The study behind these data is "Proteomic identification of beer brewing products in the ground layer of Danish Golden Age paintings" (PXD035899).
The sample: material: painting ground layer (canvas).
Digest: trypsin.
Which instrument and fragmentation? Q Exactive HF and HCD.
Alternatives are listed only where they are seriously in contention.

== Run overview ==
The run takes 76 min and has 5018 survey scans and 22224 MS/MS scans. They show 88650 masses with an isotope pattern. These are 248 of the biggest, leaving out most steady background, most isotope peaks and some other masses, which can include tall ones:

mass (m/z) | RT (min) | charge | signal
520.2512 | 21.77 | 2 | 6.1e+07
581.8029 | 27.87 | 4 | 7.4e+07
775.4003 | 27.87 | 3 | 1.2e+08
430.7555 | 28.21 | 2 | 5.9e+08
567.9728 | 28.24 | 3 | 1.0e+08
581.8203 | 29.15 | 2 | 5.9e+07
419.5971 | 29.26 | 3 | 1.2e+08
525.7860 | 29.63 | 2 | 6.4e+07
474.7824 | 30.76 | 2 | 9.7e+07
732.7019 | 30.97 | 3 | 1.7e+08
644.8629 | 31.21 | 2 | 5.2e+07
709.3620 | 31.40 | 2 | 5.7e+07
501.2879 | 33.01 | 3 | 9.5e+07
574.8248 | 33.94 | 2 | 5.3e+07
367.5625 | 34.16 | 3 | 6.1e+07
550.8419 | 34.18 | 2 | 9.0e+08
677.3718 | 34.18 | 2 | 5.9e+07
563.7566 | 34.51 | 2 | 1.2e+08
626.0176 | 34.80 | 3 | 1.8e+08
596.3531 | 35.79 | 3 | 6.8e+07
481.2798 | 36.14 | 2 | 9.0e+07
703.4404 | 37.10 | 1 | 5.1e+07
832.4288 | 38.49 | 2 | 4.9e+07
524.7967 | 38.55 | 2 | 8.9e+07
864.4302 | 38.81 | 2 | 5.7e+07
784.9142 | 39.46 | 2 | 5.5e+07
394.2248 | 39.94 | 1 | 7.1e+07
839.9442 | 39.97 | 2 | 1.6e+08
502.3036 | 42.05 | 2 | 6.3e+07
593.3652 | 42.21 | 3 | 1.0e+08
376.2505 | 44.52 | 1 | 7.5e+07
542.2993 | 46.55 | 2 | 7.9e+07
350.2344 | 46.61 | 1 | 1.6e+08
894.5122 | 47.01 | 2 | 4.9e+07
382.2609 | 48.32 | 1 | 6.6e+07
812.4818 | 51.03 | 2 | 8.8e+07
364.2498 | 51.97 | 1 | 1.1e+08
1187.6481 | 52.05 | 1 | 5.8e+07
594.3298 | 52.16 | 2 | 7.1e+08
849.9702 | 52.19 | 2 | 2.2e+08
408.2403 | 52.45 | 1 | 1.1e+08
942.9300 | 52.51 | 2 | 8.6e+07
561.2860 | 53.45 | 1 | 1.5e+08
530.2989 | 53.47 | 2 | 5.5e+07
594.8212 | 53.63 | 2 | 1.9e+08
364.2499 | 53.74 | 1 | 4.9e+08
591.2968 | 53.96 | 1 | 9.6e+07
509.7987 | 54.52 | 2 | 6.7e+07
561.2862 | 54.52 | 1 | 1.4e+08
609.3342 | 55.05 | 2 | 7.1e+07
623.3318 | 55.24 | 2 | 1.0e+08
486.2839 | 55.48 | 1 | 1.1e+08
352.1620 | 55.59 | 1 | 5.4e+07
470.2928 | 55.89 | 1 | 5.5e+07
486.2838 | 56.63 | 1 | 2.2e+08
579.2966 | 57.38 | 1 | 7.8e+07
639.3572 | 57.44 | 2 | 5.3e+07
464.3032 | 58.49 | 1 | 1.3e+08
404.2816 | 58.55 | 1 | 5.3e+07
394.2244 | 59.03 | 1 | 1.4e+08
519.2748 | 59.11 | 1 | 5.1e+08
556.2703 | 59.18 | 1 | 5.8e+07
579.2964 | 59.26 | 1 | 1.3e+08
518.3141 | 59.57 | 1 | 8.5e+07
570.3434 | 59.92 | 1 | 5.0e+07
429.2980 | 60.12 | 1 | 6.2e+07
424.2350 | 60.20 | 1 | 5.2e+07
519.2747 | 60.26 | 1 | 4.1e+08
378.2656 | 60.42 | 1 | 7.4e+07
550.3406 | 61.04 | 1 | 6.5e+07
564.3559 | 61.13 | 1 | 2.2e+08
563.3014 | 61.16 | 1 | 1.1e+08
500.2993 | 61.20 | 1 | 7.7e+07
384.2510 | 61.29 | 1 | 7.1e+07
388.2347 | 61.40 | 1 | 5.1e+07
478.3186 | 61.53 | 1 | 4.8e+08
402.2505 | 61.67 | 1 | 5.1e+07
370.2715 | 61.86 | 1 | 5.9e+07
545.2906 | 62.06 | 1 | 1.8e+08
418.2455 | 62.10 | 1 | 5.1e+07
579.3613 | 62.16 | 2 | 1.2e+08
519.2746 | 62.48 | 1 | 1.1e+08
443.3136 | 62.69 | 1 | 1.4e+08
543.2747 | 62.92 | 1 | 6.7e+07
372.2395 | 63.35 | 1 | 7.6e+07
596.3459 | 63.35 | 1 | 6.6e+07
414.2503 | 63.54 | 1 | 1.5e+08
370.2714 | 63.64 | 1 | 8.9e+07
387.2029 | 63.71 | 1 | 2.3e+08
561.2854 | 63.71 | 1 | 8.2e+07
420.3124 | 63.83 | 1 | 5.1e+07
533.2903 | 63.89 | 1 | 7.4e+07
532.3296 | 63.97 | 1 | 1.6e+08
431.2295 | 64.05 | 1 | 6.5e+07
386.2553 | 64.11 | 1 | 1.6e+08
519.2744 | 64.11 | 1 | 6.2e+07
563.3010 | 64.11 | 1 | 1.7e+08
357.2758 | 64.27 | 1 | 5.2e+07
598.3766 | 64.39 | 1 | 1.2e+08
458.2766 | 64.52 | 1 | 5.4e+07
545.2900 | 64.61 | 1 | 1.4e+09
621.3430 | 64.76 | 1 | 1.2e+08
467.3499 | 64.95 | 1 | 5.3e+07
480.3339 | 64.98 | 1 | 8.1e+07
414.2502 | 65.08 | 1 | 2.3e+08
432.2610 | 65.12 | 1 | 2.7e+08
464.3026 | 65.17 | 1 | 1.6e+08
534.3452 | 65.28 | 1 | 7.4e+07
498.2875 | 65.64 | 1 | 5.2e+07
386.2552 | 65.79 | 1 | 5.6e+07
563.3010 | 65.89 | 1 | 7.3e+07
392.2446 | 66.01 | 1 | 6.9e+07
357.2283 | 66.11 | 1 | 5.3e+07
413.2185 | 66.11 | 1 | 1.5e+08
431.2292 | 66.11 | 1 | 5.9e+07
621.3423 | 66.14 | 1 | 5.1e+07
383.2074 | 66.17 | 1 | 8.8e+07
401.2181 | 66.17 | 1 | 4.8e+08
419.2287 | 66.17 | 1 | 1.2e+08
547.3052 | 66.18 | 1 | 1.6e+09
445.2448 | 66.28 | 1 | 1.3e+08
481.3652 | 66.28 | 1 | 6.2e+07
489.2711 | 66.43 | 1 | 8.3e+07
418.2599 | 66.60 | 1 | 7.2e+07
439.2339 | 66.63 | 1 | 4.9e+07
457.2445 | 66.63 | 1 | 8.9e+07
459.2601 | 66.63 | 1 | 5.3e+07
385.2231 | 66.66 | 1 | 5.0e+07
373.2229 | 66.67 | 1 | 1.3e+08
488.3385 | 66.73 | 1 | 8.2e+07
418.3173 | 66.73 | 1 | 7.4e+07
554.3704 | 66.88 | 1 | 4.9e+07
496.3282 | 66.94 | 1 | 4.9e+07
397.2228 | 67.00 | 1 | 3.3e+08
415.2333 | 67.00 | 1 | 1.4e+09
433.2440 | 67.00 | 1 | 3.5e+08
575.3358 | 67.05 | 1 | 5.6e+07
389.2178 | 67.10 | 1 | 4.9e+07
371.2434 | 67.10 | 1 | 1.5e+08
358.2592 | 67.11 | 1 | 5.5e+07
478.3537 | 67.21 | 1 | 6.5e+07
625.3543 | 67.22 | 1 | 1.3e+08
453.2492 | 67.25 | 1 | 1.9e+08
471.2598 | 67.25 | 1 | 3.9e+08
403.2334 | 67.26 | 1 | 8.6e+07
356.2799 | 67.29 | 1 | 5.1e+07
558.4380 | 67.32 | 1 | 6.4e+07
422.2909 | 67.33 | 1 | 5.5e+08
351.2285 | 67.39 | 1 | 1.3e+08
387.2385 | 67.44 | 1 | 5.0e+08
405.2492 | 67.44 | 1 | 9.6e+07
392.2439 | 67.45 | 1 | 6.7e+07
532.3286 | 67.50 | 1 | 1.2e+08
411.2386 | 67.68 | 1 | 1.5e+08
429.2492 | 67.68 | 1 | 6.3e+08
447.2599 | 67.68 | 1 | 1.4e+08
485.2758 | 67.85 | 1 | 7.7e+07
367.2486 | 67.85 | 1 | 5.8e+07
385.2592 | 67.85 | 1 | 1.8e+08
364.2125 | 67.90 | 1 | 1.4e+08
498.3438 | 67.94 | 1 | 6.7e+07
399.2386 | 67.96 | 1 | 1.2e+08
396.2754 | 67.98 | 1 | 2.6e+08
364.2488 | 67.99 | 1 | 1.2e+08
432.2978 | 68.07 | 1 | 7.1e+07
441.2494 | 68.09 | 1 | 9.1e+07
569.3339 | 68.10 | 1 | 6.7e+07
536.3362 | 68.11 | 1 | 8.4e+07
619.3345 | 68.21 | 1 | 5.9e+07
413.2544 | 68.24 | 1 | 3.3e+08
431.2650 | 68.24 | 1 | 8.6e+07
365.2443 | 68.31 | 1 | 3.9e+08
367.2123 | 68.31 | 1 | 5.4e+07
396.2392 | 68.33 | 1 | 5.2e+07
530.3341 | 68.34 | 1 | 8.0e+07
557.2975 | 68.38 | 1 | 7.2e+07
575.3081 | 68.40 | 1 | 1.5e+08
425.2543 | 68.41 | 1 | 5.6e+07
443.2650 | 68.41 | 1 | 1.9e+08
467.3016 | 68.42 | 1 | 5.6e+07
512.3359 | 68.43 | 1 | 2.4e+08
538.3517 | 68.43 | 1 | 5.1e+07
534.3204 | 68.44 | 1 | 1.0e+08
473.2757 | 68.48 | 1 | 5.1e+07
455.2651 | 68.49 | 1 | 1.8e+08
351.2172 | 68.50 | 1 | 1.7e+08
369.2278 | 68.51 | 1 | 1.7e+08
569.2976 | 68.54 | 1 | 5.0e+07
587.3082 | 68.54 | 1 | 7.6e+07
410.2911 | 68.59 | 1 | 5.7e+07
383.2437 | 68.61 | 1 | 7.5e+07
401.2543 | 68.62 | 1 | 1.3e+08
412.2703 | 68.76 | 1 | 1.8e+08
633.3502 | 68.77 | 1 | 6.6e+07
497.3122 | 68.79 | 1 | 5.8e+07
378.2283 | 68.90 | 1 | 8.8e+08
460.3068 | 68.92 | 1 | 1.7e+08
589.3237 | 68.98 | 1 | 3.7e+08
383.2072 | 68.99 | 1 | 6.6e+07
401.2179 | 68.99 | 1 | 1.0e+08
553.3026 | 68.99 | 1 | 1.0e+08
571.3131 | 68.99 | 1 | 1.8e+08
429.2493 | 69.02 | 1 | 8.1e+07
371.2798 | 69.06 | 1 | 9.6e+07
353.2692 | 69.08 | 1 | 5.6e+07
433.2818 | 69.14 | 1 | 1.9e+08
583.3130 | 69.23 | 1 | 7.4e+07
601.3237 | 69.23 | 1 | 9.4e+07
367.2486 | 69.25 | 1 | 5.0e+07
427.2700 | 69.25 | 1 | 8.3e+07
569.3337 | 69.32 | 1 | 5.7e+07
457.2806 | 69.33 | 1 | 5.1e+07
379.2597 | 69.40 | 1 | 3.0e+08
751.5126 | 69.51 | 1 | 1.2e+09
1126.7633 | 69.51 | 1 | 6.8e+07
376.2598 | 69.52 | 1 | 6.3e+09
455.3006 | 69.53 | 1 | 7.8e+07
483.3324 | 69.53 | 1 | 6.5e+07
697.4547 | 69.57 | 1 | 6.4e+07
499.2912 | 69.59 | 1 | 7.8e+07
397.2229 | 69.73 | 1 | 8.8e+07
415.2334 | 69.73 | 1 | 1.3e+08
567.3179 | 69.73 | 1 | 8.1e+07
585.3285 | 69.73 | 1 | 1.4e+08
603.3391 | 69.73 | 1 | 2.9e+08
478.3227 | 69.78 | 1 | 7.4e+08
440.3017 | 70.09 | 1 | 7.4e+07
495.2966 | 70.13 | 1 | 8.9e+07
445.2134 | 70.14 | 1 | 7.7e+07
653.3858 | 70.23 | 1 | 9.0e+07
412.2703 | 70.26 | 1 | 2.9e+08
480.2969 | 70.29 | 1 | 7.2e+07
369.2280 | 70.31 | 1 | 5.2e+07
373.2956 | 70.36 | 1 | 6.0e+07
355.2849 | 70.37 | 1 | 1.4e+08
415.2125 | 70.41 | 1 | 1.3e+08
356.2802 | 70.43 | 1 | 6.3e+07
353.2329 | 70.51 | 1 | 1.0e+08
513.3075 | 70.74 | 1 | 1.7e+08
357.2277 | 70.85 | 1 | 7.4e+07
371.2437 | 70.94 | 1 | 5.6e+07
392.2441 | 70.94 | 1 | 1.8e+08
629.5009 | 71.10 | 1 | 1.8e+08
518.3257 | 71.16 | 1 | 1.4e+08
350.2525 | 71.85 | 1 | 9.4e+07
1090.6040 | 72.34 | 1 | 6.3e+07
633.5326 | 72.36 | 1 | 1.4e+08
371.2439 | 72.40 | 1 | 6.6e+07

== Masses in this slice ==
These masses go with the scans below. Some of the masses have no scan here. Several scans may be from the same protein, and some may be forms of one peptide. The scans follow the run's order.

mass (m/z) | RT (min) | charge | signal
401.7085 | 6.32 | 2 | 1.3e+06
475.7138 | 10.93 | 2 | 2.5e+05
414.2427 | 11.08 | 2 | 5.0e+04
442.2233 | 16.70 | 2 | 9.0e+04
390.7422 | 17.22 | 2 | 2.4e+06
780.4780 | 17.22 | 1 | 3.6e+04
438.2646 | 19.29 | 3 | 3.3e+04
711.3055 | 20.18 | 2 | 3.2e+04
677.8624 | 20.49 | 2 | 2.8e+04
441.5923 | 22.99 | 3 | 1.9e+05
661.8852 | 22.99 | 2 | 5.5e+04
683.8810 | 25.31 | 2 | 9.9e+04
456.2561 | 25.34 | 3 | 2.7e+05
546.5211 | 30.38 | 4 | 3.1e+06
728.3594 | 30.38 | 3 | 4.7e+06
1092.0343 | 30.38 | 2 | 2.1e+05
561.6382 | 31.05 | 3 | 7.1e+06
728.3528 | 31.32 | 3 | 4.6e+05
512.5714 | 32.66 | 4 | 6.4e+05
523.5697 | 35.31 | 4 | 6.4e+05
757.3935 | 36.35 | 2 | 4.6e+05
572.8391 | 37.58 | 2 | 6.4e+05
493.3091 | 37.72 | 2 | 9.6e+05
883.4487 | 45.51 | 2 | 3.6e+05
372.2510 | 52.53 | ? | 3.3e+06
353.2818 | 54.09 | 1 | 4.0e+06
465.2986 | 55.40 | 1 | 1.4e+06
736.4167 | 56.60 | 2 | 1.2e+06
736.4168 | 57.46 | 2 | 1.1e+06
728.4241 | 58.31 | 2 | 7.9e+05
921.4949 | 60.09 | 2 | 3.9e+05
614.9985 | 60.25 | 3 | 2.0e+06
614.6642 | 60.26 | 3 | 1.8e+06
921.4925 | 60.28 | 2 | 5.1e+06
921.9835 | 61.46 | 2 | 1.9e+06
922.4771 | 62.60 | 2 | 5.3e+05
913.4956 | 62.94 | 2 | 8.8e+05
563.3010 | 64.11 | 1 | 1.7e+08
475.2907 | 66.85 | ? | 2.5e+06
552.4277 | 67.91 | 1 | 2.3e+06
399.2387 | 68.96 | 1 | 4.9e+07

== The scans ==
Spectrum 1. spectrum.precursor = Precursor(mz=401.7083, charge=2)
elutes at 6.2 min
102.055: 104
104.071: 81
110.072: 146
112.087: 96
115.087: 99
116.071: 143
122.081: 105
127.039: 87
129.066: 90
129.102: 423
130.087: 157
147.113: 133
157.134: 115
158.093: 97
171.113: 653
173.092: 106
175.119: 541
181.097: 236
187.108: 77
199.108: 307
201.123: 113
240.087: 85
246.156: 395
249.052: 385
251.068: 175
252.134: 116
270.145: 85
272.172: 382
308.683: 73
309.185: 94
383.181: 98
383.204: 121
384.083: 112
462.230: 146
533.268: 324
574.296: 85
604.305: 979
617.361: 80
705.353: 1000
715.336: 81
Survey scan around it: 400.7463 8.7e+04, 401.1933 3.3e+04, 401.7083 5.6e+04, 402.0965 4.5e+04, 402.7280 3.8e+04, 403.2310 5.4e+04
Candidates: {"PTAASEAR": "secure"}
Peak annotations:
- 175.119: y1
- 246.156: y2
- 462.230: y4
- 533.268: y5
- 604.305: y6
- 705.353: y7
- 199.108: b2
- 270.145: b3
- 158.093: y1-17
- 181.097: b2-18
- 252.134: b3-18
- 171.113: a2
- 173.092: int TA
- 102.055: imm(E)
- 112.087: imm(R-17)

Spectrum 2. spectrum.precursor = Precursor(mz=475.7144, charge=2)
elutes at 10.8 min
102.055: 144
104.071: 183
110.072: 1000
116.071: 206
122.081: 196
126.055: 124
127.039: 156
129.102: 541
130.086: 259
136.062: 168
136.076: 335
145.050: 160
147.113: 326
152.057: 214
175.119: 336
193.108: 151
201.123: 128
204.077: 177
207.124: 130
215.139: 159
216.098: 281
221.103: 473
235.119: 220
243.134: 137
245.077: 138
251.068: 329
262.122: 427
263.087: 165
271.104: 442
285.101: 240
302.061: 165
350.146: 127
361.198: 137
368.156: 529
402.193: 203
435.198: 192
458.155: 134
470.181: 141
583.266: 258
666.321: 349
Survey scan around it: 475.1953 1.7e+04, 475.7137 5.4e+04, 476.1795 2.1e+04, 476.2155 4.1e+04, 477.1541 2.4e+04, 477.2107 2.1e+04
Candidates: {"M[Oxidation]HANLPHD": "secure"}
Peak annotations:
- 271.104: y2
- 368.156: y3
- 666.321: y6
- 402.193: y7^2
- 285.101: b2
- 470.181: b4
- 583.266: b5
- 350.146: y3-18
- 221.103: b2-64
- 110.072: imm(H)

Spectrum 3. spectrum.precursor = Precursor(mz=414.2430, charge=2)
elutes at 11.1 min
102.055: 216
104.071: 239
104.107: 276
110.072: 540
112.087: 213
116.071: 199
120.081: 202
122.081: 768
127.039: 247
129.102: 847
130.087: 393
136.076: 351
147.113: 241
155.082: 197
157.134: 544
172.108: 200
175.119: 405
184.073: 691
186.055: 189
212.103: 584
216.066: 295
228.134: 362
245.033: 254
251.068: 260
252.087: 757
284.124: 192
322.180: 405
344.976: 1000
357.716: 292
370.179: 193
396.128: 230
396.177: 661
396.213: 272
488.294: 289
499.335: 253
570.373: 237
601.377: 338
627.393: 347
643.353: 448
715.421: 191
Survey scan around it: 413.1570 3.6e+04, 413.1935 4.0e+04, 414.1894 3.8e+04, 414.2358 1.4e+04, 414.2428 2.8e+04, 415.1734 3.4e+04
Candidates: {"[Acetyl]-ASGAVRPK": "probable"}
Peak annotations:
- 147.113: y1
- 499.335: y4
- 570.373: y5
- 627.393: y6
- 357.716: y7^2
- 129.102: y1-18
- 130.087: y1-17
- 112.087: imm(R-17)

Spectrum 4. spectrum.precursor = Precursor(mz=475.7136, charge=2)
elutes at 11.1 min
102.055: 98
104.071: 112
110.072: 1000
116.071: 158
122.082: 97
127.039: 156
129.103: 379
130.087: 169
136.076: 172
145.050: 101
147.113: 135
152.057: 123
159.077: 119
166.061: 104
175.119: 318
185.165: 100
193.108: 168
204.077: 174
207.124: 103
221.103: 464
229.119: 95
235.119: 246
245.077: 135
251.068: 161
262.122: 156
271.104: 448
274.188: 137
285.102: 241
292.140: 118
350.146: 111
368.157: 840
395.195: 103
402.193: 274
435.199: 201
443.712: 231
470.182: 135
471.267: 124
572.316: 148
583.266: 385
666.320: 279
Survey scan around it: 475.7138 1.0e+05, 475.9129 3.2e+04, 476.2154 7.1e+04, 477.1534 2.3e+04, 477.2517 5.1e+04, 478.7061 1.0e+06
The same precursor as scan 2 and at about the same time. Shared peaks include scan 2's b2, b4, b5, y2, y3, y6 and y7^2.
Candidates: {"M[Oxidation]HANLPHD": "secure"}
Peak annotations:
- 271.104: y2
- 368.157: y3
- 666.320: y6
- 402.193: y7^2
- 285.102: b2
- 470.182: b4
- 583.266: b5
- 350.146: y3-18
- 221.103: b2-64
- 292.140: b3-64
- 443.712: parent-64^2
- 207.124: int PH-28
- 235.119: int PH
- 110.072: imm(H)

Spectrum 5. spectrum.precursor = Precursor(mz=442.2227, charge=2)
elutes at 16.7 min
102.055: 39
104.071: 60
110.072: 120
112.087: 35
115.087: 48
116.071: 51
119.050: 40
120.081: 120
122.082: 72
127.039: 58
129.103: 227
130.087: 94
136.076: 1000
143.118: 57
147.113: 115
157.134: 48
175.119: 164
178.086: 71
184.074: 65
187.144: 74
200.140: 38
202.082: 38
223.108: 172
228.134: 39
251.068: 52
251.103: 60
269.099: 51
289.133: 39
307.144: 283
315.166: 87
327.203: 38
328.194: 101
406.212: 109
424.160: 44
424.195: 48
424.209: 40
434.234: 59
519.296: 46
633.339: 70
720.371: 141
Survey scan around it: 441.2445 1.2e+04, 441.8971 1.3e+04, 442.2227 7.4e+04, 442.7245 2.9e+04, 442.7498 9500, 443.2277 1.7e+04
Candidates: {"YSNLVC[Carbamidomethyl]K": "secure"}
Peak annotations:
- 147.113: y1
- 307.144: y2
- 406.212: y3
- 519.296: y4
- 633.339: y5
- 720.371: y6
- 251.103: b2
- 129.103: y1-18
- 130.087: y1-17
- 289.133: y2-18
- 223.108: a2
- 184.074: int SN-18
- 200.140: int NL-28
- 202.082: int SN
- 228.134: int NL
- 315.166: int SNL
- 327.203: int NLV
- 136.076: imm(Y)

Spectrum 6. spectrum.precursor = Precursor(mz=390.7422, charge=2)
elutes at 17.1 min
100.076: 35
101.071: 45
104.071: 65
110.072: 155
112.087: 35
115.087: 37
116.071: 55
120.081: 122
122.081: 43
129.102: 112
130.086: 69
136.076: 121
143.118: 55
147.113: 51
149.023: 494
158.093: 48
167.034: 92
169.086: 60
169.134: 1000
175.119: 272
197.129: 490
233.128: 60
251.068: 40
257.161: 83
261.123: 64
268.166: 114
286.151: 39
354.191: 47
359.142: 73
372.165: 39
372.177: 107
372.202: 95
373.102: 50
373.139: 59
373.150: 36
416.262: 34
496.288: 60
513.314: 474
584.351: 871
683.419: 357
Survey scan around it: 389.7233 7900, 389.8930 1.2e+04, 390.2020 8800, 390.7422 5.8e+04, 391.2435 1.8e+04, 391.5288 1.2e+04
Candidates: {"PVAPLQR": "secure"}
Peak annotations:
- 175.119: y1
- 416.262: y3
- 513.314: y4
- 257.161: y4^2
- 584.351: y5
- 683.419: y6
- 197.129: b2
- 268.166: b3
- 158.093: y1-17
- 286.151: y2-17
- 496.288: y4-17
- 169.134: a2
- 101.071: imm(Q)
- 112.087: imm(R-17)

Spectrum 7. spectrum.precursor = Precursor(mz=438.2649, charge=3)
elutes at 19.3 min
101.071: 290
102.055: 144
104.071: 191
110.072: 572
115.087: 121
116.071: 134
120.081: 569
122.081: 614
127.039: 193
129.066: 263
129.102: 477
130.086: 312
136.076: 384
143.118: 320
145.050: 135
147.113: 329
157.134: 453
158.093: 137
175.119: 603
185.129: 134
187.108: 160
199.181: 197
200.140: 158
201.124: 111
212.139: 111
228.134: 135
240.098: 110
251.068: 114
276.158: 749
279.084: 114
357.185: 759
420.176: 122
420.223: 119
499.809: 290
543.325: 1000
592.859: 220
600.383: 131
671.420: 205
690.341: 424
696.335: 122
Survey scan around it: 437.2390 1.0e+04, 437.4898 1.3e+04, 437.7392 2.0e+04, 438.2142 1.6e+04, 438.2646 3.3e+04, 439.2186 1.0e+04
Candidates: {"GAVSGQK[Methyl]AGLIAAR": "uncertain"}
Peak annotations:
- 175.119: y1
- 600.383: y6
- 671.420: y7
- 499.809: y10^2
- 543.325: y11^2
- 592.859: y12^2
- 129.066: b2
- 228.134: b3
- 158.093: y1-17
- 101.071: a2
- 200.140: a3

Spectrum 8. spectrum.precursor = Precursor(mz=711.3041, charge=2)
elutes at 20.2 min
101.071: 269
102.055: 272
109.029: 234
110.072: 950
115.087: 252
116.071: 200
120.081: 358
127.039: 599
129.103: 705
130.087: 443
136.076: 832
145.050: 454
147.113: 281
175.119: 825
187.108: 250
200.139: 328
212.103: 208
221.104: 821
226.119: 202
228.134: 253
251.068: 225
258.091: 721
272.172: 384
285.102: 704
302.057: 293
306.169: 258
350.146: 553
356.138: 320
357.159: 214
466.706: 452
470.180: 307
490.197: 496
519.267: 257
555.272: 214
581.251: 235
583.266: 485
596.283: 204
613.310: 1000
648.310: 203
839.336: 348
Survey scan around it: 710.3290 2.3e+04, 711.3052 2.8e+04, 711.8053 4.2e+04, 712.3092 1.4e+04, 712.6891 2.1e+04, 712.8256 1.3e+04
Relative to scan 2, this peptide measures about 471.18 Da heavier. Shared peaks include that scan's b2, b4 and b5. Moved by the same mass: scan 2's y3 to 839.336 (y7 here).
Candidates: {"M[Oxidation]HANLPHDPC[Carbamidomethyl]VD": "favoured"}
Peak annotations:
- 490.197: y4
- 839.336: y7
- 285.102: b2
- 356.138: b3
- 470.180: b4
- 583.266: b5
- 466.706: b8^2
- 221.104: b2-64
- 519.267: b5-64
- 555.272: a5
- 350.146: int PHD
- 357.159: int PC[Carbamidomethyl]V
- 110.072: imm(H)

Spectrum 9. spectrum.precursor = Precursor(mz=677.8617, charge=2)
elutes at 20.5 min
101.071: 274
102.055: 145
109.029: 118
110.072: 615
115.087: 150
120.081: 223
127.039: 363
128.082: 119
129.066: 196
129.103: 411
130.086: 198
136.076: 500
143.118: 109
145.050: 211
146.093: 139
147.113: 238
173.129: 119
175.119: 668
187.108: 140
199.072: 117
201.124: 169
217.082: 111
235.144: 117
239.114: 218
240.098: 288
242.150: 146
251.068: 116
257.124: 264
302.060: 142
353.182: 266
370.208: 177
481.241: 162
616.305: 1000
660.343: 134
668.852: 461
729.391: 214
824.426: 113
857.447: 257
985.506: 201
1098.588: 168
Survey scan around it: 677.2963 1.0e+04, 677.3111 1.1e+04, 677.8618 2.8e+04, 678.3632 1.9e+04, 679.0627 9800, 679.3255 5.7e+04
Candidates: {"QQLQQIPEQSR": "secure"}
Peak annotations:
- 175.119: y1
- 616.305: y5
- 729.391: y6
- 857.447: y7
- 985.506: y8
- 1098.588: y9
- 257.124: b2
- 370.208: b3
- 239.114: b2-18
- 240.098: b2-17
- 353.182: b3-17
- 481.241: b4-17
- 101.071: a1
- 668.852: parent-18^2
- 242.150: int QL
- 102.055: imm(E)

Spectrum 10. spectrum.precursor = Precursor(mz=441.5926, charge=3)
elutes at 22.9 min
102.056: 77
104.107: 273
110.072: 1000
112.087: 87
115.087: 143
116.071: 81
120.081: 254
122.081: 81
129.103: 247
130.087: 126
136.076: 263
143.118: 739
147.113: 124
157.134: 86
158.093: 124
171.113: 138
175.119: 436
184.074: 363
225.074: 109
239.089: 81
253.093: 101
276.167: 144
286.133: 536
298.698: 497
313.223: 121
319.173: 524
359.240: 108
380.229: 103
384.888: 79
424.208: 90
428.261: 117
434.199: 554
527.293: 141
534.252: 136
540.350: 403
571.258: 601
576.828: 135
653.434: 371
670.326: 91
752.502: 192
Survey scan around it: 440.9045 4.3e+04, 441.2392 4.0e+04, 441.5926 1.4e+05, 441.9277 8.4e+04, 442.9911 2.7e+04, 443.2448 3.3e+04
Candidates: {"GIVK[Methyl]QIVHDSGR": "probable"}
Peak annotations:
- 175.119: y1
- 319.173: y3
- 434.199: y4
- 571.258: y5
- 286.133: y5^2
- 670.326: y6
- 527.293: y9^2
- 576.828: y10^2
- 384.888: y10^3
- 171.113: b2
- 540.350: b5
- 653.434: b6
- 752.502: b7
- 158.093: y1-17
- 143.118: a2
- 253.093: int HD
- 110.072: imm(H)
- 112.087: imm(R-17)

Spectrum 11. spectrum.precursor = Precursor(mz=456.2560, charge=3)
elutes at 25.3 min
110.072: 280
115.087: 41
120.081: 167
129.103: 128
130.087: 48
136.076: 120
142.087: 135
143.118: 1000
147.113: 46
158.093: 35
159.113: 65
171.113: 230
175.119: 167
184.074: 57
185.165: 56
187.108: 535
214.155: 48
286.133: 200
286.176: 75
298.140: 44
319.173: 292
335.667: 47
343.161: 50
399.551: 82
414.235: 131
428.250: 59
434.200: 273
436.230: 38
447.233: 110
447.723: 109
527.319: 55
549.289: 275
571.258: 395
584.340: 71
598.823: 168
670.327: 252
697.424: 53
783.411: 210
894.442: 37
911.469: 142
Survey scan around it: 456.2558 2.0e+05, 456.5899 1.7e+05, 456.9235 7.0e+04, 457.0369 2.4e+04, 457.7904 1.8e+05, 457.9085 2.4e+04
Relative to scan 10, this peptide measures about 43.99 Da heavier. Recurring here: scan 10's b2, y1, y3, y4, y5, y5^2 and y6. Shifted by that mass, divided by the ion's charge: that scan's b5 to 584.340, b6 to 697.424, y9^2 to 549.289, y10^2 to 598.823, y10^3 to 399.551.
Candidates: {"GIVK[Carboxymethyl]QIVHDSGR": "favoured"}
Peak annotations:
- 175.119: y1
- 319.173: y3
- 434.200: y4
- 571.258: y5
- 286.133: y5^2
- 670.327: y6
- 335.667: y6^2
- 783.411: y7
- 911.469: y8
- 549.289: y9^2
- 598.823: y10^2
- 399.551: y10^3
- 171.113: b2
- 584.340: b5
- 697.424: b6
- 158.093: y1-17
- 894.442: y8-17
- 447.233: y8-18^2
- 447.723: y8-17^2
- 143.118: a2
- 286.176: int VK[Carboxymethyl]
- 414.235: int VK[Carboxymethyl]Q
- 428.250: int K[Carboxymethyl]QI
- 527.319: int IVK[Carboxymethyl]Q
- 110.072: imm(H)

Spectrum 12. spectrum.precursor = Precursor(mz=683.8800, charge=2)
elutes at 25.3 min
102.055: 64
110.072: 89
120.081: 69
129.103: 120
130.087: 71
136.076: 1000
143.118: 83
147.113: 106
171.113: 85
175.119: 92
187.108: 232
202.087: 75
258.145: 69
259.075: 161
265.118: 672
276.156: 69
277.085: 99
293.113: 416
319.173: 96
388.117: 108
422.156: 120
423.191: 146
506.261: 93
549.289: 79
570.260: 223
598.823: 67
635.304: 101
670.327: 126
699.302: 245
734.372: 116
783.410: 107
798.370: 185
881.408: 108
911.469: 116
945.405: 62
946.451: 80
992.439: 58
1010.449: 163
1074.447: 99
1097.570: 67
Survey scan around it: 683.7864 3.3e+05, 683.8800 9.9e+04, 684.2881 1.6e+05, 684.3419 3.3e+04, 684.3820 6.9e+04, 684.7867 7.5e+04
Compared with scan 10, the neutral mass is about 43.99 Da heavier. Shared peaks include that scan's b2, y1, y3 and y6. Shifted by that mass, divided by the ion's charge: that scan's y9^2 to 549.289, y10^2 to 598.823.
Candidates: {"GIVK[Carboxymethyl]QIVHDSGR": "favoured"}
Peak annotations:
- 175.119: y1
- 319.173: y3
- 670.327: y6
- 783.410: y7
- 911.469: y8
- 1097.570: y9
- 549.289: y9^2
- 598.823: y10^2
- 171.113: b2
- 143.118: a2
- 110.072: imm(H)

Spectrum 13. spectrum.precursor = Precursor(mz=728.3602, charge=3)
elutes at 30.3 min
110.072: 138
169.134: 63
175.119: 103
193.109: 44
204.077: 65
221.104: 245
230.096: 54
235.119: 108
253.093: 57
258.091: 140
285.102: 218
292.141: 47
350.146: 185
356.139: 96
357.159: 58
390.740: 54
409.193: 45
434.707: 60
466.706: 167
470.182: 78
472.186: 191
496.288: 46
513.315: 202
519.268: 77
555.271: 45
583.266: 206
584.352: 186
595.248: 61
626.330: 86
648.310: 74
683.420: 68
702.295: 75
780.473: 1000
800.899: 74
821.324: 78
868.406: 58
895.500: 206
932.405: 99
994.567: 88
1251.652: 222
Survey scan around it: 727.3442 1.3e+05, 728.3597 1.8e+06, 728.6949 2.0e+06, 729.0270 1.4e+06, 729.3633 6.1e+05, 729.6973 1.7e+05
Relative to scan 2, the neutral mass is about 1232.64 Da heavier. Recurring here: scan 2's b2, b4 and b5.
Candidates: {"M[Oxidation]HANLPHDPC[Carbamidomethyl]VDPVAPLQR": "secure"}
Peak annotations:
- 175.119: y1
- 513.315: y4
- 584.352: y5
- 683.420: y6
- 780.473: y7
- 390.740: y7^2
- 895.500: y8
- 994.567: y9
- 1251.652: y11
- 626.330: y11^2
- 800.899: y14^2
- 285.102: b2
- 356.139: b3
- 470.182: b4
- 583.266: b5
- 409.193: b7^2
- 932.405: b8
- 466.706: b8^2
- 595.248: b10^2
- 702.295: b12^2
- 496.288: y4-17
- 221.104: b2-64
- 292.141: b3-64
- 519.268: b5-64
- 868.406: b8-64
- 555.271: a5
- 230.096: int PC[Carbamidomethyl]-28
- 235.119: int PH
- 253.093: int HD
- 258.091: int PC[Carbamidomethyl]
- 350.146: int PHD
- 357.159: int PC[Carbamidomethyl]V
- 472.186: int DPC[Carbamidomethyl]V
- 110.072: imm(H)

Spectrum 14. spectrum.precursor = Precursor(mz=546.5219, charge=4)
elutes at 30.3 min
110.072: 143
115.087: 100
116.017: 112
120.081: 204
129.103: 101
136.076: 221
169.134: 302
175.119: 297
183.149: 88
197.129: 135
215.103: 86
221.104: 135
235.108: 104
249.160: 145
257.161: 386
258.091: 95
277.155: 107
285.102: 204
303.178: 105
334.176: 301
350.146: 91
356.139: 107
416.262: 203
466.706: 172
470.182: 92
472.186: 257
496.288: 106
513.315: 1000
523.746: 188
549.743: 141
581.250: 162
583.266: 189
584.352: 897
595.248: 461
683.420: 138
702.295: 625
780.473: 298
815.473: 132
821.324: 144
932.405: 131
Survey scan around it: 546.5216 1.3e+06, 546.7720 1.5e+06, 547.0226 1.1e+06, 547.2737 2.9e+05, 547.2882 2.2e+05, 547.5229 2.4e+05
The same neutral mass as scan 13, in a different charge state and at about the same time. The peaks in common include that scan's b8^2, b10^2, b12^2, y1, y4, y5, y6 and y7.
Candidates: {"M[Oxidation]HANLPHDPC[Carbamidomethyl]VDPVAPLQR": "secure"}
Peak annotations:
- 175.119: y1
- 303.178: y2
- 416.262: y3
- 513.315: y4
- 257.161: y4^2
- 584.352: y5
- 683.420: y6
- 780.473: y7
- 285.102: b2
- 356.139: b3
- 470.182: b4
- 583.266: b5
- 932.405: b8
- 466.706: b8^2
- 595.248: b10^2
- 702.295: b12^2
- 496.288: y4-17
- 221.104: b2-64
- 169.134: int PV-28
- 197.129: int PV
- 215.103: int VD
- 258.091: int PC[Carbamidomethyl]
- 350.146: int PHD
- 472.186: int DPC[Carbamidomethyl]V
- 110.072: imm(H)

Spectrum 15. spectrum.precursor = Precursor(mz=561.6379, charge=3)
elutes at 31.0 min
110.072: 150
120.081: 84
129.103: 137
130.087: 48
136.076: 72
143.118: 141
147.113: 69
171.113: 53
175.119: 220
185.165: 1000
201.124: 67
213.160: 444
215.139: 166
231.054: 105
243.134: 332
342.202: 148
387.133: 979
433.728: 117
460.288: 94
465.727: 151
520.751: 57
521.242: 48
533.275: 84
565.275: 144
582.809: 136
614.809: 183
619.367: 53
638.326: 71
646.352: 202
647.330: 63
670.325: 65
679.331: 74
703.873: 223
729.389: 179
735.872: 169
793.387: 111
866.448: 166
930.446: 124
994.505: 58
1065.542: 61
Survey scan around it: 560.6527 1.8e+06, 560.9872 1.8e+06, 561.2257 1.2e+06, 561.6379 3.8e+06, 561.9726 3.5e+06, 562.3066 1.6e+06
Candidates: unknown

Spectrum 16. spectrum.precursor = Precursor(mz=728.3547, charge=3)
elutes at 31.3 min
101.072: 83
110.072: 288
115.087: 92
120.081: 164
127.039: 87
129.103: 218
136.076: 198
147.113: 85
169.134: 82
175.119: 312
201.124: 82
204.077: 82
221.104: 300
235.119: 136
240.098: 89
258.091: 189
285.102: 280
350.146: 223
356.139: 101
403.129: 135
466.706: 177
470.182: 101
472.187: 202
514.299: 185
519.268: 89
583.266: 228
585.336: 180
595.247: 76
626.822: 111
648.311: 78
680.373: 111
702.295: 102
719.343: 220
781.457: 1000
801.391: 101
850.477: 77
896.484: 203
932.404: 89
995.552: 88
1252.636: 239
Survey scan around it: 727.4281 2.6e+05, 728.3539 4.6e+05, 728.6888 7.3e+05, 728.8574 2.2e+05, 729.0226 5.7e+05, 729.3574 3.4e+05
Same neutral mass as scan 14, in a different charge state. Shared peaks include that scan's b3, b4, b5, b8, b8^2, b10^2, b12^2 and y1.
Candidates: {"M[Oxidation]HANLPHDPC[Carbamidomethyl]VDPVAPLQR": "probable"}
Peak annotations:
- 175.119: y1
- 285.102: b2
- 356.139: b3
- 470.182: b4
- 583.266: b5
- 932.404: b8
- 466.706: b8^2
- 595.247: b10^2
- 702.295: b12^2
- 221.104: b2-64
- 519.268: b5-64
- 350.146: int PHD
- 472.187: int DPC[Carbamidomethyl]V
- 101.072: imm(Q)
- 110.072: imm(H)

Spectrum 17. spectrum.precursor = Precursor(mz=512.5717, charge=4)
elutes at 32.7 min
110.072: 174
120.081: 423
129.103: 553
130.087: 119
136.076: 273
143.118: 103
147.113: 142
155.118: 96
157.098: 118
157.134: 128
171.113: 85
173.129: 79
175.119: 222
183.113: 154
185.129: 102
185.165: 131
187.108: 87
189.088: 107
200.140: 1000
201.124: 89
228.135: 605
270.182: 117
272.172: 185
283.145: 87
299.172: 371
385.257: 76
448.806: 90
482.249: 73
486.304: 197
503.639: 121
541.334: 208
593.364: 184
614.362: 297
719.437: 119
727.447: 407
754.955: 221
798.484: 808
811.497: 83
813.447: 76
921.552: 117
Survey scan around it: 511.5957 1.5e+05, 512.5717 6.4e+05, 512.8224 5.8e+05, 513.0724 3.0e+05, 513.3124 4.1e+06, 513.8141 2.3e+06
Candidates: {"GVIGVIAGGGRVDK[Methyl]PLLKAGR": "outside chance", "GVIGVIAGGGRVDKPLLK[Methyl]AGR": "outside chance"}
Peak annotations (top candidate):
- 175.119: y1
- 448.806: y8^2
- 719.437: y14^2
- 754.955: y15^2
- 503.639: y15^3
- 811.497: y16^2
- 541.334: y16^3
- 593.364: y18^3
- 157.098: b2
- 270.182: b3
- 129.103: a2
- 299.172: int IAGG

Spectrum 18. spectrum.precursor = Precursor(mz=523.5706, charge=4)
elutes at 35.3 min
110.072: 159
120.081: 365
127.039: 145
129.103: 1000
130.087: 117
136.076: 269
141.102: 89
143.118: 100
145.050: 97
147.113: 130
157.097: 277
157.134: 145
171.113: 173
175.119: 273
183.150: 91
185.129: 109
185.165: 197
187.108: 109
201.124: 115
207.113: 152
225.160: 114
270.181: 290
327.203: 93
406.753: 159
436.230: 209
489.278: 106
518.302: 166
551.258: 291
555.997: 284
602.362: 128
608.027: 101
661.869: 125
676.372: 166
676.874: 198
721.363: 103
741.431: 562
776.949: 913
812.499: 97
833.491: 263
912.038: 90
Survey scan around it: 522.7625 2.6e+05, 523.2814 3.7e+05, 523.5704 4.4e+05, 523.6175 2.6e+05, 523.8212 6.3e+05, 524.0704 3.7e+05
Candidates: {"GVIGVIAGGGRVDKPLLK[Carboxymethyl]AGR": "favoured"}
Peak annotations:
- 175.119: y1
- 489.278: y4
- 602.362: y5
- 812.499: y7
- 406.753: y7^2
- 741.431: y14^2
- 776.949: y15^2
- 518.302: y15^3
- 833.491: y16^2
- 555.997: y16^3
- 608.027: y18^3
- 157.097: b2
- 270.181: b3
- 327.203: b4
- 129.103: a2
- 143.118: int IG-28
- 157.134: int IA-28
- 171.113: int IG
- 185.129: int IA

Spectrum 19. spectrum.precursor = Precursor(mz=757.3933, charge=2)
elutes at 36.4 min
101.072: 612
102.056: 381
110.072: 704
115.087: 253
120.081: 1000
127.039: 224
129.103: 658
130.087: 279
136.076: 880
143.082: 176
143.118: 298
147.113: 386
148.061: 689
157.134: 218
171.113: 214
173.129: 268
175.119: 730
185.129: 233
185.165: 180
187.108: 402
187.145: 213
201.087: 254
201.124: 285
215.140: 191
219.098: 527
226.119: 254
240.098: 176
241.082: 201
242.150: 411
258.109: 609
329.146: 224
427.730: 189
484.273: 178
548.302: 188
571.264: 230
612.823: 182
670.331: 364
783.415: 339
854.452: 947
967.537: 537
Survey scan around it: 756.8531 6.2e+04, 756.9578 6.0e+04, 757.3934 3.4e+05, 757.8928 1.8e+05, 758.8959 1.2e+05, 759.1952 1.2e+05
Candidates: {"FQSHAVLALQEAAE": "secure"}
Peak annotations:
- 148.061: y1
- 219.098: y2
- 571.264: b5
- 670.331: b6
- 783.415: b7
- 854.452: b8
- 427.730: b8^2
- 967.537: b9
- 484.273: b9^2
- 548.302: b10^2
- 612.823: b11^2
- 201.087: y2-18
- 115.087: int AA-28
- 143.082: int AA
- 143.118: int AV-28
- 157.134: int LA-28
- 171.113: int AV
- 185.129: int LA
- 240.098: int QE-18
- 242.150: int LQ
- 258.109: int QE
- 329.146: int QEA
- 101.072: imm(Q)
- 102.056: imm(E)
- 110.072: imm(H)
- 120.081: imm(F)

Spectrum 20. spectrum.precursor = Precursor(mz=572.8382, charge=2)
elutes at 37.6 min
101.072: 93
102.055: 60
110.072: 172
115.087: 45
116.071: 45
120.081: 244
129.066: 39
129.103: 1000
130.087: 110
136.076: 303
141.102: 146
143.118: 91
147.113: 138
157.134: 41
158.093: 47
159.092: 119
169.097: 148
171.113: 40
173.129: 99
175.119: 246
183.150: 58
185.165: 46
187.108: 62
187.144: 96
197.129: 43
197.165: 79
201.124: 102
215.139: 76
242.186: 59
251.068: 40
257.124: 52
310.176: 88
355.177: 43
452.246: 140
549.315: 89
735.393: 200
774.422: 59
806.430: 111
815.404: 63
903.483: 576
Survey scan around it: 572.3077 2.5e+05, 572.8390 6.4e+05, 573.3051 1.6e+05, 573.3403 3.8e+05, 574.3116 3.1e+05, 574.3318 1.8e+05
Candidates: {"KIPAWFLNR": "secure"}
Peak annotations:
- 175.119: y1
- 549.315: y4
- 735.393: y5
- 806.430: y6
- 903.483: y7
- 452.246: y7^2
- 242.186: b2
- 158.093: y1-17
- 197.129: b4-17^2
- 355.177: int PAW
- 120.081: imm(F)
- 159.092: imm(W)

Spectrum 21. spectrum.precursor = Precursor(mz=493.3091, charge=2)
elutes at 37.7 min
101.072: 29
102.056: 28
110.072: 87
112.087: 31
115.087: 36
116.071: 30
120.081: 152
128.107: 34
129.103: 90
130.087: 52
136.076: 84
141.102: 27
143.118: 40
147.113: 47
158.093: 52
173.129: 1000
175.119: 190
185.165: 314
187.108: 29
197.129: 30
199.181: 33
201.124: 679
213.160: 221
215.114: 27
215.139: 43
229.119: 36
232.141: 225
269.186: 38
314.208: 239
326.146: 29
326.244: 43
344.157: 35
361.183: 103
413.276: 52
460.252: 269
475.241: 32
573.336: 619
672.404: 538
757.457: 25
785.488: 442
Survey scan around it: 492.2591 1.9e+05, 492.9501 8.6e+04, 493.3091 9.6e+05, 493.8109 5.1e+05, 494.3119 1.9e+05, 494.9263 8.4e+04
Candidates: {"SLIVIDGLR": "probable"}
Peak annotations:
- 175.119: y1
- 460.252: y4
- 573.336: y5
- 672.404: y6
- 785.488: y7
- 201.124: b2
- 314.208: b3
- 413.276: b4
- 158.093: y1-17
- 173.129: a2
- 185.165: int IV-28
- 213.160: int IV
- 229.119: int ID
- 326.244: int LIV
- 112.087: imm(R-17)

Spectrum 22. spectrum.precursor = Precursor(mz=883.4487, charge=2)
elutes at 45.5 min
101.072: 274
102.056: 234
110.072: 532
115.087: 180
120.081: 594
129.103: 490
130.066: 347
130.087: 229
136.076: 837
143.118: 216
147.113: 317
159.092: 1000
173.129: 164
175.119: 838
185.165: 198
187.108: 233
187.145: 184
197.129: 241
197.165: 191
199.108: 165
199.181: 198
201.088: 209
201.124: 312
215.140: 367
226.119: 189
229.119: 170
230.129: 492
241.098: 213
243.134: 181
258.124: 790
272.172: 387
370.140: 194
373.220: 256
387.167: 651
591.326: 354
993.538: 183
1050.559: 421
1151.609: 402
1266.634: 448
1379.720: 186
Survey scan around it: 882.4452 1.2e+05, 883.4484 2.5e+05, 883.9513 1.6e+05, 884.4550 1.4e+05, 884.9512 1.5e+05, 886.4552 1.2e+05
Candidates: {"WAELDTGSTTIAFTPR": "secure"}
Peak annotations:
- 175.119: y1
- 272.172: y2
- 373.220: y3
- 591.326: y5
- 993.538: y9
- 1050.559: y10
- 1151.609: y11
- 1266.634: y12
- 1379.720: y13
- 258.124: b2
- 387.167: b3
- 230.129: a2
- 187.145: int TI-28
- 197.129: int TI-18
- 199.108: int TP
- 201.088: int AE
- 201.124: int LD-28
- 215.140: int TI
- 229.119: int LD
- 243.134: int EL
- 102.056: imm(E)
- 120.081: imm(F)
- 159.092: imm(W)

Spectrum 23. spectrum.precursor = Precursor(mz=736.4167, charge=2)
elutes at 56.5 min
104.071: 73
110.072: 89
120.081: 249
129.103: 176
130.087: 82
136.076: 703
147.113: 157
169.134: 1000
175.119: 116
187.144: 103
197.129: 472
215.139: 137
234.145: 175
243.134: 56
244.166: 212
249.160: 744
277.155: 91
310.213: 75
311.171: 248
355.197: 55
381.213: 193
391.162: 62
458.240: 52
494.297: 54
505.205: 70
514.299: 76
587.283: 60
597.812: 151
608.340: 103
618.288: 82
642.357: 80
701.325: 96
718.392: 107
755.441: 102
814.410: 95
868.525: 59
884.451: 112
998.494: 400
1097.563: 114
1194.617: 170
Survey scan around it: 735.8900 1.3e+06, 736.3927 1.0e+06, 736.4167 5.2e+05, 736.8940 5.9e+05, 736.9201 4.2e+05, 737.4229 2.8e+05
Candidates: {"LTIEM[Oxidation]ILQAAQPK": "secure"}
Peak annotations:
- 147.113: y1
- 244.166: y2
- 514.299: y5
- 642.357: y6
- 755.441: y7
- 868.525: y8
- 215.139: b2
- 129.103: y1-18
- 130.087: y1-17
- 355.197: y3-17
- 197.129: b2-18
- 310.213: b3-18
- 187.144: a2

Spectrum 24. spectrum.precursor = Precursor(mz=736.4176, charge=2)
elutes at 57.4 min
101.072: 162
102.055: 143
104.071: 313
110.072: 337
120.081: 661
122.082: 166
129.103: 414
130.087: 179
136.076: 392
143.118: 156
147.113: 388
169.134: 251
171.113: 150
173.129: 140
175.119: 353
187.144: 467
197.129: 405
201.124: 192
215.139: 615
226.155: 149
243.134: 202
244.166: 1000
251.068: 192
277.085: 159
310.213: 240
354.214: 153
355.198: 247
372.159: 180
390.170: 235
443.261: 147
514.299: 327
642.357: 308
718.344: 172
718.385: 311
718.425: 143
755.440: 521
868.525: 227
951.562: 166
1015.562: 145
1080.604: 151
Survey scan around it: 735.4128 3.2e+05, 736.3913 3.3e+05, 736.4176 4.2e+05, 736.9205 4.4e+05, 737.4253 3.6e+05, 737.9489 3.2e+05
Same precursor as scan 23. Shared peaks include scan 23's b2, y1, y2, y5, y6, y7 and y8.
Candidates: {"LTIEM[Oxidation]ILQAAQPK": "secure"}
Peak annotations:
- 147.113: y1
- 244.166: y2
- 443.261: y4
- 514.299: y5
- 642.357: y6
- 755.440: y7
- 868.525: y8
- 1015.562: y9
- 215.139: b2
- 129.103: y1-18
- 130.087: y1-17
- 226.155: y2-18
- 354.214: y3-18
- 355.198: y3-17
- 951.562: y9-64
- 1080.604: y10-64
- 197.129: b2-18
- 310.213: b3-18
- 187.144: a2
- 243.134: int IE
- 277.085: int EM[Oxidation]
- 372.159: int IEM[Oxidation]-18
- 390.170: int IEM[Oxidation]
- 101.072: imm(Q)
- 102.055: imm(E)

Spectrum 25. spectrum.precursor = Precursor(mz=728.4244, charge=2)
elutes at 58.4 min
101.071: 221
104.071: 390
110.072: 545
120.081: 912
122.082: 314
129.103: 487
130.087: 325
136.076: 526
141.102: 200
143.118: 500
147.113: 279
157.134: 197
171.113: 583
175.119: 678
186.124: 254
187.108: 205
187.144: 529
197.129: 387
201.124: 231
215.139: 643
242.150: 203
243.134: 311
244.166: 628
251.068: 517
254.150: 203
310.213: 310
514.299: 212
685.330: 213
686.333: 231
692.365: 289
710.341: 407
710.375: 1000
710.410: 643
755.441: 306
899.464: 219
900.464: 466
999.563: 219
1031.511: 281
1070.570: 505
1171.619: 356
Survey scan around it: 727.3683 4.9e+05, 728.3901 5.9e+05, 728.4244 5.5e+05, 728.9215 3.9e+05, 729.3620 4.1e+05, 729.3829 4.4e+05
Compared with scan 23, the neutral mass is about 15.98 Da lighter. The peaks in common include scan 23's b2, y1, y2, y5 and y7.
Candidates: {"LTIEMILQAAQPK": "secure"}
Peak annotations:
- 147.113: y1
- 244.166: y2
- 514.299: y5
- 755.441: y7
- 999.563: y9
- 215.139: b2
- 129.103: y1-18
- 130.087: y1-17
- 197.129: b2-18
- 310.213: b3-18
- 187.144: a2
- 101.071: imm(Q)

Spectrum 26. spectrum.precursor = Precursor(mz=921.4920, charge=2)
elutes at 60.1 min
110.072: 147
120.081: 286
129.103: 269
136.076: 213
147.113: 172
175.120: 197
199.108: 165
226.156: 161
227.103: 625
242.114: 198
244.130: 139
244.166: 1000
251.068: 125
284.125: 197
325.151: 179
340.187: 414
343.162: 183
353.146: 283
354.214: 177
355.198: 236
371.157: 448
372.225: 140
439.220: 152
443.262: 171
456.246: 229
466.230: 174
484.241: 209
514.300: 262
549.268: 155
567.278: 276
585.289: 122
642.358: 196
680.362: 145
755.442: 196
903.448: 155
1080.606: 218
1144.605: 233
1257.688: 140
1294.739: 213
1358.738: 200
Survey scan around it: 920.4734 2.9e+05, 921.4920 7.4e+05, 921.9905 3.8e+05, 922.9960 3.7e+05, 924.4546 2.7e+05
Against scan 24, the neutral mass is about 370.15 Da heavier. The peaks in common include scan 24's y1, y2, y4, y5, y6 and y7. Shifted by that mass: scan 24's b2 to 585.289 (b6 here).
Candidates: {"SGPELTIEM[Oxidation]ILQAAQPK": "secure"}
Peak annotations:
- 147.113: y1
- 244.166: y2
- 372.225: y3
- 443.262: y4
- 514.300: y5
- 642.358: y6
- 755.442: y7
- 1144.605: y10
- 1257.688: y11
- 1358.738: y12
- 242.114: b3
- 371.157: b4
- 484.241: b5
- 585.289: b6
- 129.103: y1-18
- 226.156: y2-18
- 354.214: y3-18
- 355.198: y3-17
- 1080.606: y10-64
- 1294.739: y12-64
- 353.146: b4-18
- 466.230: b5-18
- 567.278: b6-18
- 680.362: b7-18
- 343.162: a4
- 456.246: a5
- 199.108: int PE-28
- 227.103: int PE
- 284.125: int GPE
- 340.187: int PEL

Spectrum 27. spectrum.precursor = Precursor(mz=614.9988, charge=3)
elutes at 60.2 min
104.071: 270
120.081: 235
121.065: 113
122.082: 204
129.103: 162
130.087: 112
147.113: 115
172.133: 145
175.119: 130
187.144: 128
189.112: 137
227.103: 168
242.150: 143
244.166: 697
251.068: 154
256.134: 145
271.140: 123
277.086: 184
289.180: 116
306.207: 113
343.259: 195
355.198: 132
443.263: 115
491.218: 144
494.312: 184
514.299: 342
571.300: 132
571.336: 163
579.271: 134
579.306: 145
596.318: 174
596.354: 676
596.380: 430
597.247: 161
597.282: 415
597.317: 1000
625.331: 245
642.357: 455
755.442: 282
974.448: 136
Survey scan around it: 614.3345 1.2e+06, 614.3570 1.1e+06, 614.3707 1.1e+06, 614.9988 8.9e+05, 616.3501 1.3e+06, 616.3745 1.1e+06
Candidates: {"SGPELTIEM[Oxidation]ILQAAQPK with an M+1 precursor": "probable"}
Peak annotations:
- 147.113: y1
- 244.166: y2
- 443.263: y4
- 514.299: y5
- 642.357: y6
- 755.442: y7
- 974.448: b9
- 129.103: y1-18
- 130.087: y1-17
- 355.198: y3-17
- 625.331: y6-17
- 271.140: int QAA
- 491.218: int TIEM[Oxidation]

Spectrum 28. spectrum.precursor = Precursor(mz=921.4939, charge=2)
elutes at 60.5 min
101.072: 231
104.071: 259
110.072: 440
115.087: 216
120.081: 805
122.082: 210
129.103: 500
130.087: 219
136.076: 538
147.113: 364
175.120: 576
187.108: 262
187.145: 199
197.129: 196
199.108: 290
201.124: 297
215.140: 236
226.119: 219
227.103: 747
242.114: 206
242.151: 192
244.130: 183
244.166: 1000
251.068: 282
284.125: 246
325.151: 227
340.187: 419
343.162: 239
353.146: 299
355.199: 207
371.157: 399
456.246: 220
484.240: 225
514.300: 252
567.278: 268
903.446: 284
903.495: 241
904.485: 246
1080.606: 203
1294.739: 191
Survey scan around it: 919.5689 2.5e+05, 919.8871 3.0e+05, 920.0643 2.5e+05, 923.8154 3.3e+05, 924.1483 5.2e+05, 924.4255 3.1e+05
The same precursor as scan 26 and at about the same time. Shared peaks include scan 26's b3, b4, b5, y1, y2 and y5.
Candidates: {"SGPELTIEM[Oxidation]ILQAAQPK": "probable"}
Peak annotations:
- 147.113: y1
- 244.166: y2
- 514.300: y5
- 242.114: b3
- 371.157: b4
- 484.240: b5
- 129.103: y1-18
- 130.087: y1-17
- 355.199: y3-17
- 1080.606: y10-64
- 1294.739: y12-64
- 353.146: b4-18
- 567.278: b6-18
- 343.162: a4
- 456.246: a5
- 284.125: int GPE
- 340.187: int PEL
- 101.072: imm(Q)

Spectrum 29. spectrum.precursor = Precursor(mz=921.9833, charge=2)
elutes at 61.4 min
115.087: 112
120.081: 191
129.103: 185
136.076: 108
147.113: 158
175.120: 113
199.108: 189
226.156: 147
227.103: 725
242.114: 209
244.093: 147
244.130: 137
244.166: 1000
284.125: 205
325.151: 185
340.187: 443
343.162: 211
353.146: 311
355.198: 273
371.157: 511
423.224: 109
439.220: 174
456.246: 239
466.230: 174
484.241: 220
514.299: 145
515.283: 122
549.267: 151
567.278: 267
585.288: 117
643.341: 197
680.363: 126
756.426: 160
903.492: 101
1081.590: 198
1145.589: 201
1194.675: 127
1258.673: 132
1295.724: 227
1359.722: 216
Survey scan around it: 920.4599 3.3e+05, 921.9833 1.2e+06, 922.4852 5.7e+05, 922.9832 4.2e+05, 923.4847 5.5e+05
Against scan 28, the neutral mass is about 0.98 Da heavier. Recurring here: scan 28's b3, b4, b5, y1, y2 and y5.
Candidates: {"SGPELTIEM[Oxidation]ILQ[Deamidated]AAQPK": "uncertain", "SGPELTIEM[Oxidation]ILQAAQ[Deamidated]PK": "outside chance"}
Peak annotations (top candidate):
- 147.113: y1
- 244.166: y2
- 514.299: y5
- 643.341: y6
- 756.426: y7
- 1145.589: y10
- 1258.673: y11
- 1359.722: y12
- 680.363: y12^2
- 242.114: b3
- 371.157: b4
- 484.241: b5
- 585.288: b6
- 129.103: y1-18
- 226.156: y2-18
- 355.198: y3-17
- 1081.590: y10-64
- 1194.675: y11-64
- 1295.724: y12-64
- 353.146: b4-18
- 466.230: b5-18
- 567.278: b6-18
- 343.162: a4
- 456.246: a5
- 199.108: int PE-28
- 227.103: int PE
- 284.125: int GPE
- 340.187: int PEL

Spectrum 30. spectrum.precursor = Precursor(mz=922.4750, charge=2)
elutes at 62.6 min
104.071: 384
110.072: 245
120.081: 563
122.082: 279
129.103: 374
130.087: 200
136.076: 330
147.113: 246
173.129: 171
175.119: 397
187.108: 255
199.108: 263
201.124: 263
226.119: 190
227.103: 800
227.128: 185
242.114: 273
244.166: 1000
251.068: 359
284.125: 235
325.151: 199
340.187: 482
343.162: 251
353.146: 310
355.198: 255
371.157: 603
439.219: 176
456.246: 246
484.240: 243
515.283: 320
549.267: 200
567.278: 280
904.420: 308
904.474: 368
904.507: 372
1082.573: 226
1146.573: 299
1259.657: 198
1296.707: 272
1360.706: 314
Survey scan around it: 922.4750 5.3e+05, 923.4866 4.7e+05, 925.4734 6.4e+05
Relative to scan 28, the neutral mass is about 1.96 Da heavier. Shared peaks include scan 28's b3, b4, b5, y1 and y2.
Candidates: {"SGPELTIEM[Oxidation]ILQ[Deamidated]AAQ[Deamidated]PK": "probable"}
Peak annotations:
- 147.113: y1
- 244.166: y2
- 515.283: y5
- 1146.573: y10
- 1259.657: y11
- 1360.706: y12
- 242.114: b3
- 371.157: b4
- 484.240: b5
- 129.103: y1-18
- 130.087: y1-17
- 355.198: y3-18
- 1082.573: y10-64
- 1296.707: y12-64
- 353.146: b4-18
- 567.278: b6-18
- 343.162: a4
- 456.246: a5
- 284.125: int GPE
- 340.187: int PEL

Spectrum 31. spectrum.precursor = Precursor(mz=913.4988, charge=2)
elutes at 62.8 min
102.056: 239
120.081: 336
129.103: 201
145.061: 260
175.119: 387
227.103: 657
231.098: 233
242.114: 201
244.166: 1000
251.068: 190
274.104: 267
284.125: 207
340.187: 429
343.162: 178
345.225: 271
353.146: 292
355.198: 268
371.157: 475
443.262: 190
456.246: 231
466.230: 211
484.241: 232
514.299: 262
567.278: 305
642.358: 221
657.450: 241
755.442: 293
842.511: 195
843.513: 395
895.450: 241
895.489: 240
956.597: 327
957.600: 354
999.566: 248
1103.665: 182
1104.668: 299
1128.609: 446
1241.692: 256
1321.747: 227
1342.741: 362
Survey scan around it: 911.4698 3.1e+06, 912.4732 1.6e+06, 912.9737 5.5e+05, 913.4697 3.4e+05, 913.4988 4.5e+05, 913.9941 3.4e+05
Against scan 26, the neutral mass is about 15.99 Da lighter. Shared peaks include scan 26's b3, b4, b5, y2, y4, y5, y6 and y7. Moved by the same mass: that scan's y10 to 1128.609, y11 to 1241.692, y12 to 1342.741.
Candidates: {"SGPELTIEMILQAAQPK": "secure"}
Peak annotations:
- 244.166: y2
- 443.262: y4
- 514.299: y5
- 642.358: y6
- 755.442: y7
- 999.566: y9
- 1128.609: y10
- 1241.692: y11
- 1342.741: y12
- 145.061: b2
- 242.114: b3
- 371.157: b4
- 484.241: b5
- 129.103: y1-18
- 355.198: y3-17
- 353.146: b4-18
- 466.230: b5-18
- 567.278: b6-18
- 343.162: a4
- 456.246: a5
- 227.103: int PE
- 284.125: int GPE
- 340.187: int PEL
- 102.056: imm(E)

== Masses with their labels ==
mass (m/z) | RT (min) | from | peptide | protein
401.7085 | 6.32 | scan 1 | PTAASEAR | RPS27A (or a close relative)
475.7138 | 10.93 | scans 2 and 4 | M[Oxidation]HANLPHD | Beta-amylase (A0A9R1KF13)
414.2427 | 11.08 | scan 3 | [Acetyl]-ASGAVRPK | VOC domain-containing protein (A0A9R1KD23)
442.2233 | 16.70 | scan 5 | YSNLVC[Carbamidomethyl]K | RPS18A
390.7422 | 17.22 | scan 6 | PVAPLQR | Beta-amylase (A0A9R1KF13)
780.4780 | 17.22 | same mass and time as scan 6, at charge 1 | PVAPLQR | Beta-amylase (A0A9R1KF13)
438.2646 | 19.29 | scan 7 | GAVSGQK[Methyl]AGLIAAR (only a guess) | RPL2B, if the peptide is right
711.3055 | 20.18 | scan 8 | M[Oxidation]HANLPHDPC[Carbamidomethyl]VD (uncertain) | Beta-amylase (A0A9R1KF13), if the peptide is right
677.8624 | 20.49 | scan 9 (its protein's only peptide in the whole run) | QQLQQIPEQSR | LMW glutenin subunit Glu-D3 (D7RFI3) (rests on one peptide)
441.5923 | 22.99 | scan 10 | GIVK[Methyl]QIVHDSGR | RPL2B
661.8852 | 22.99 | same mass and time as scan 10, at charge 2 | GIVK[Methyl]QIVHDSGR | RPL2B
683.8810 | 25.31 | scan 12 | GIVK[Carboxymethyl]QIVHDSGR (uncertain) | RPL2B, if the peptide is right
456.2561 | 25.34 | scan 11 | GIVK[Carboxymethyl]QIVHDSGR (uncertain) | RPL2B, if the peptide is right
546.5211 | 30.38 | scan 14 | M[Oxidation]HANLPHDPC[Carbamidomethyl]VDPVAPLQR | Beta-amylase (A0A9R1KF13)
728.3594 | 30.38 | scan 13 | M[Oxidation]HANLPHDPC[Carbamidomethyl]VDPVAPLQR | Beta-amylase (A0A9R1KF13)
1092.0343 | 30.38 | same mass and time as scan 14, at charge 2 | M[Oxidation]HANLPHDPC[Carbamidomethyl]VDPVAPLQR | Beta-amylase (A0A9R1KF13)
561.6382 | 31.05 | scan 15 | unlabelled | -
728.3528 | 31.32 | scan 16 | M[Oxidation]HANLPHDPC[Carbamidomethyl]VDPVAPLQR | Beta-amylase (A0A9R1KF13)
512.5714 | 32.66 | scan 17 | GVIGVIAGGGRVDK[Methyl]PLLKAGR (only a guess) | RPL2B, if the peptide is right
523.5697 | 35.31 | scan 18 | GVIGVIAGGGRVDKPLLK[Carboxymethyl]AGR (uncertain) | RPL2B, if the peptide is right
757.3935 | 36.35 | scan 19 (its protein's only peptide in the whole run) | FQSHAVLALQEAAE | Histone H3.3 (P06353) (rests on one peptide)
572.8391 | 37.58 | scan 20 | KIPAWFLNR | RPS18A
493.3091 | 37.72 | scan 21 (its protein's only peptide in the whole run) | SLIVIDGLR | Disease resistance protein RPM1 (A0A3B6A2Z2) (rests on one peptide)
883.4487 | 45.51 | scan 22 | WAELDTGSTTIAFTPR | VOC domain-containing protein (A0A9R1KD23)
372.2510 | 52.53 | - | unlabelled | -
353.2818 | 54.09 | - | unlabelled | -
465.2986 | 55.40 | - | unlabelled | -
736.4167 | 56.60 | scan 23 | LTIEM[Oxidation]ILQAAQPK | Beta-amylase (A0A9R1KF13)
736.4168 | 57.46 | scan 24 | LTIEM[Oxidation]ILQAAQPK | Beta-amylase (A0A9R1KF13)
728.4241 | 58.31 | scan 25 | LTIEMILQAAQPK | Beta-amylase (A0A9R1KF13)
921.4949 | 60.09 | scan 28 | SGPELTIEM[Oxidation]ILQAAQPK | Beta-amylase (A0A9R1KF13)
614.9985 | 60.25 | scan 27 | SGPELTIEM[Oxidation]ILQAAQPK with an M+1 precursor | Beta-amylase (A0A9R1KF13)
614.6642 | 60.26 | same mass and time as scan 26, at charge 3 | SGPELTIEM[Oxidation]ILQAAQPK | Beta-amylase (A0A9R1KF13)
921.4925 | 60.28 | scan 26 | SGPELTIEM[Oxidation]ILQAAQPK | Beta-amylase (A0A9R1KF13)
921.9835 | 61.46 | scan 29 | SGPELTIEM[Oxidation]ILQ[Deamidated]AAQPK (site uncertain) | Beta-amylase (A0A9R1KF13)
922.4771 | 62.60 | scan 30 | SGPELTIEM[Oxidation]ILQ[Deamidated]AAQ[Deamidated]PK | Beta-amylase (A0A9R1KF13)
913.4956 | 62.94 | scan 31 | SGPELTIEMILQAAQPK | Beta-amylase (A0A9R1KF13)
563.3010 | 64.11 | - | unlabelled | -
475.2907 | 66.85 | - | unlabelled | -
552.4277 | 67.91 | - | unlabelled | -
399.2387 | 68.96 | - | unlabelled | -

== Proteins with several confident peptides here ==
- Scans 2, 4, 6, 13, 14, 16, 23, 24, 25, 26, 27, 28, 29, 30 and 31: 5 peptides of Beta-amylase (CFC21_059911, A0A9R1KF13, Triticum aestivum). These scans cover residues 440-475 of its 550 residues. Scan 8 may belong here too.
- Scans 3 and 22: 2 peptides of VOC domain-containing protein (CFC21_058031, A0A9R1KD23, Triticum aestivum). These scans cover residues 2-9 and 44-59 of its 138 residues.
- Scans 5 and 20: 2 peptides of Small ribosomal subunit protein uS13A (RPS18A, P0CX55, Saccharomyces cerevisiae). These scans cover residues 42-48 and 80-88 of its 146 residues.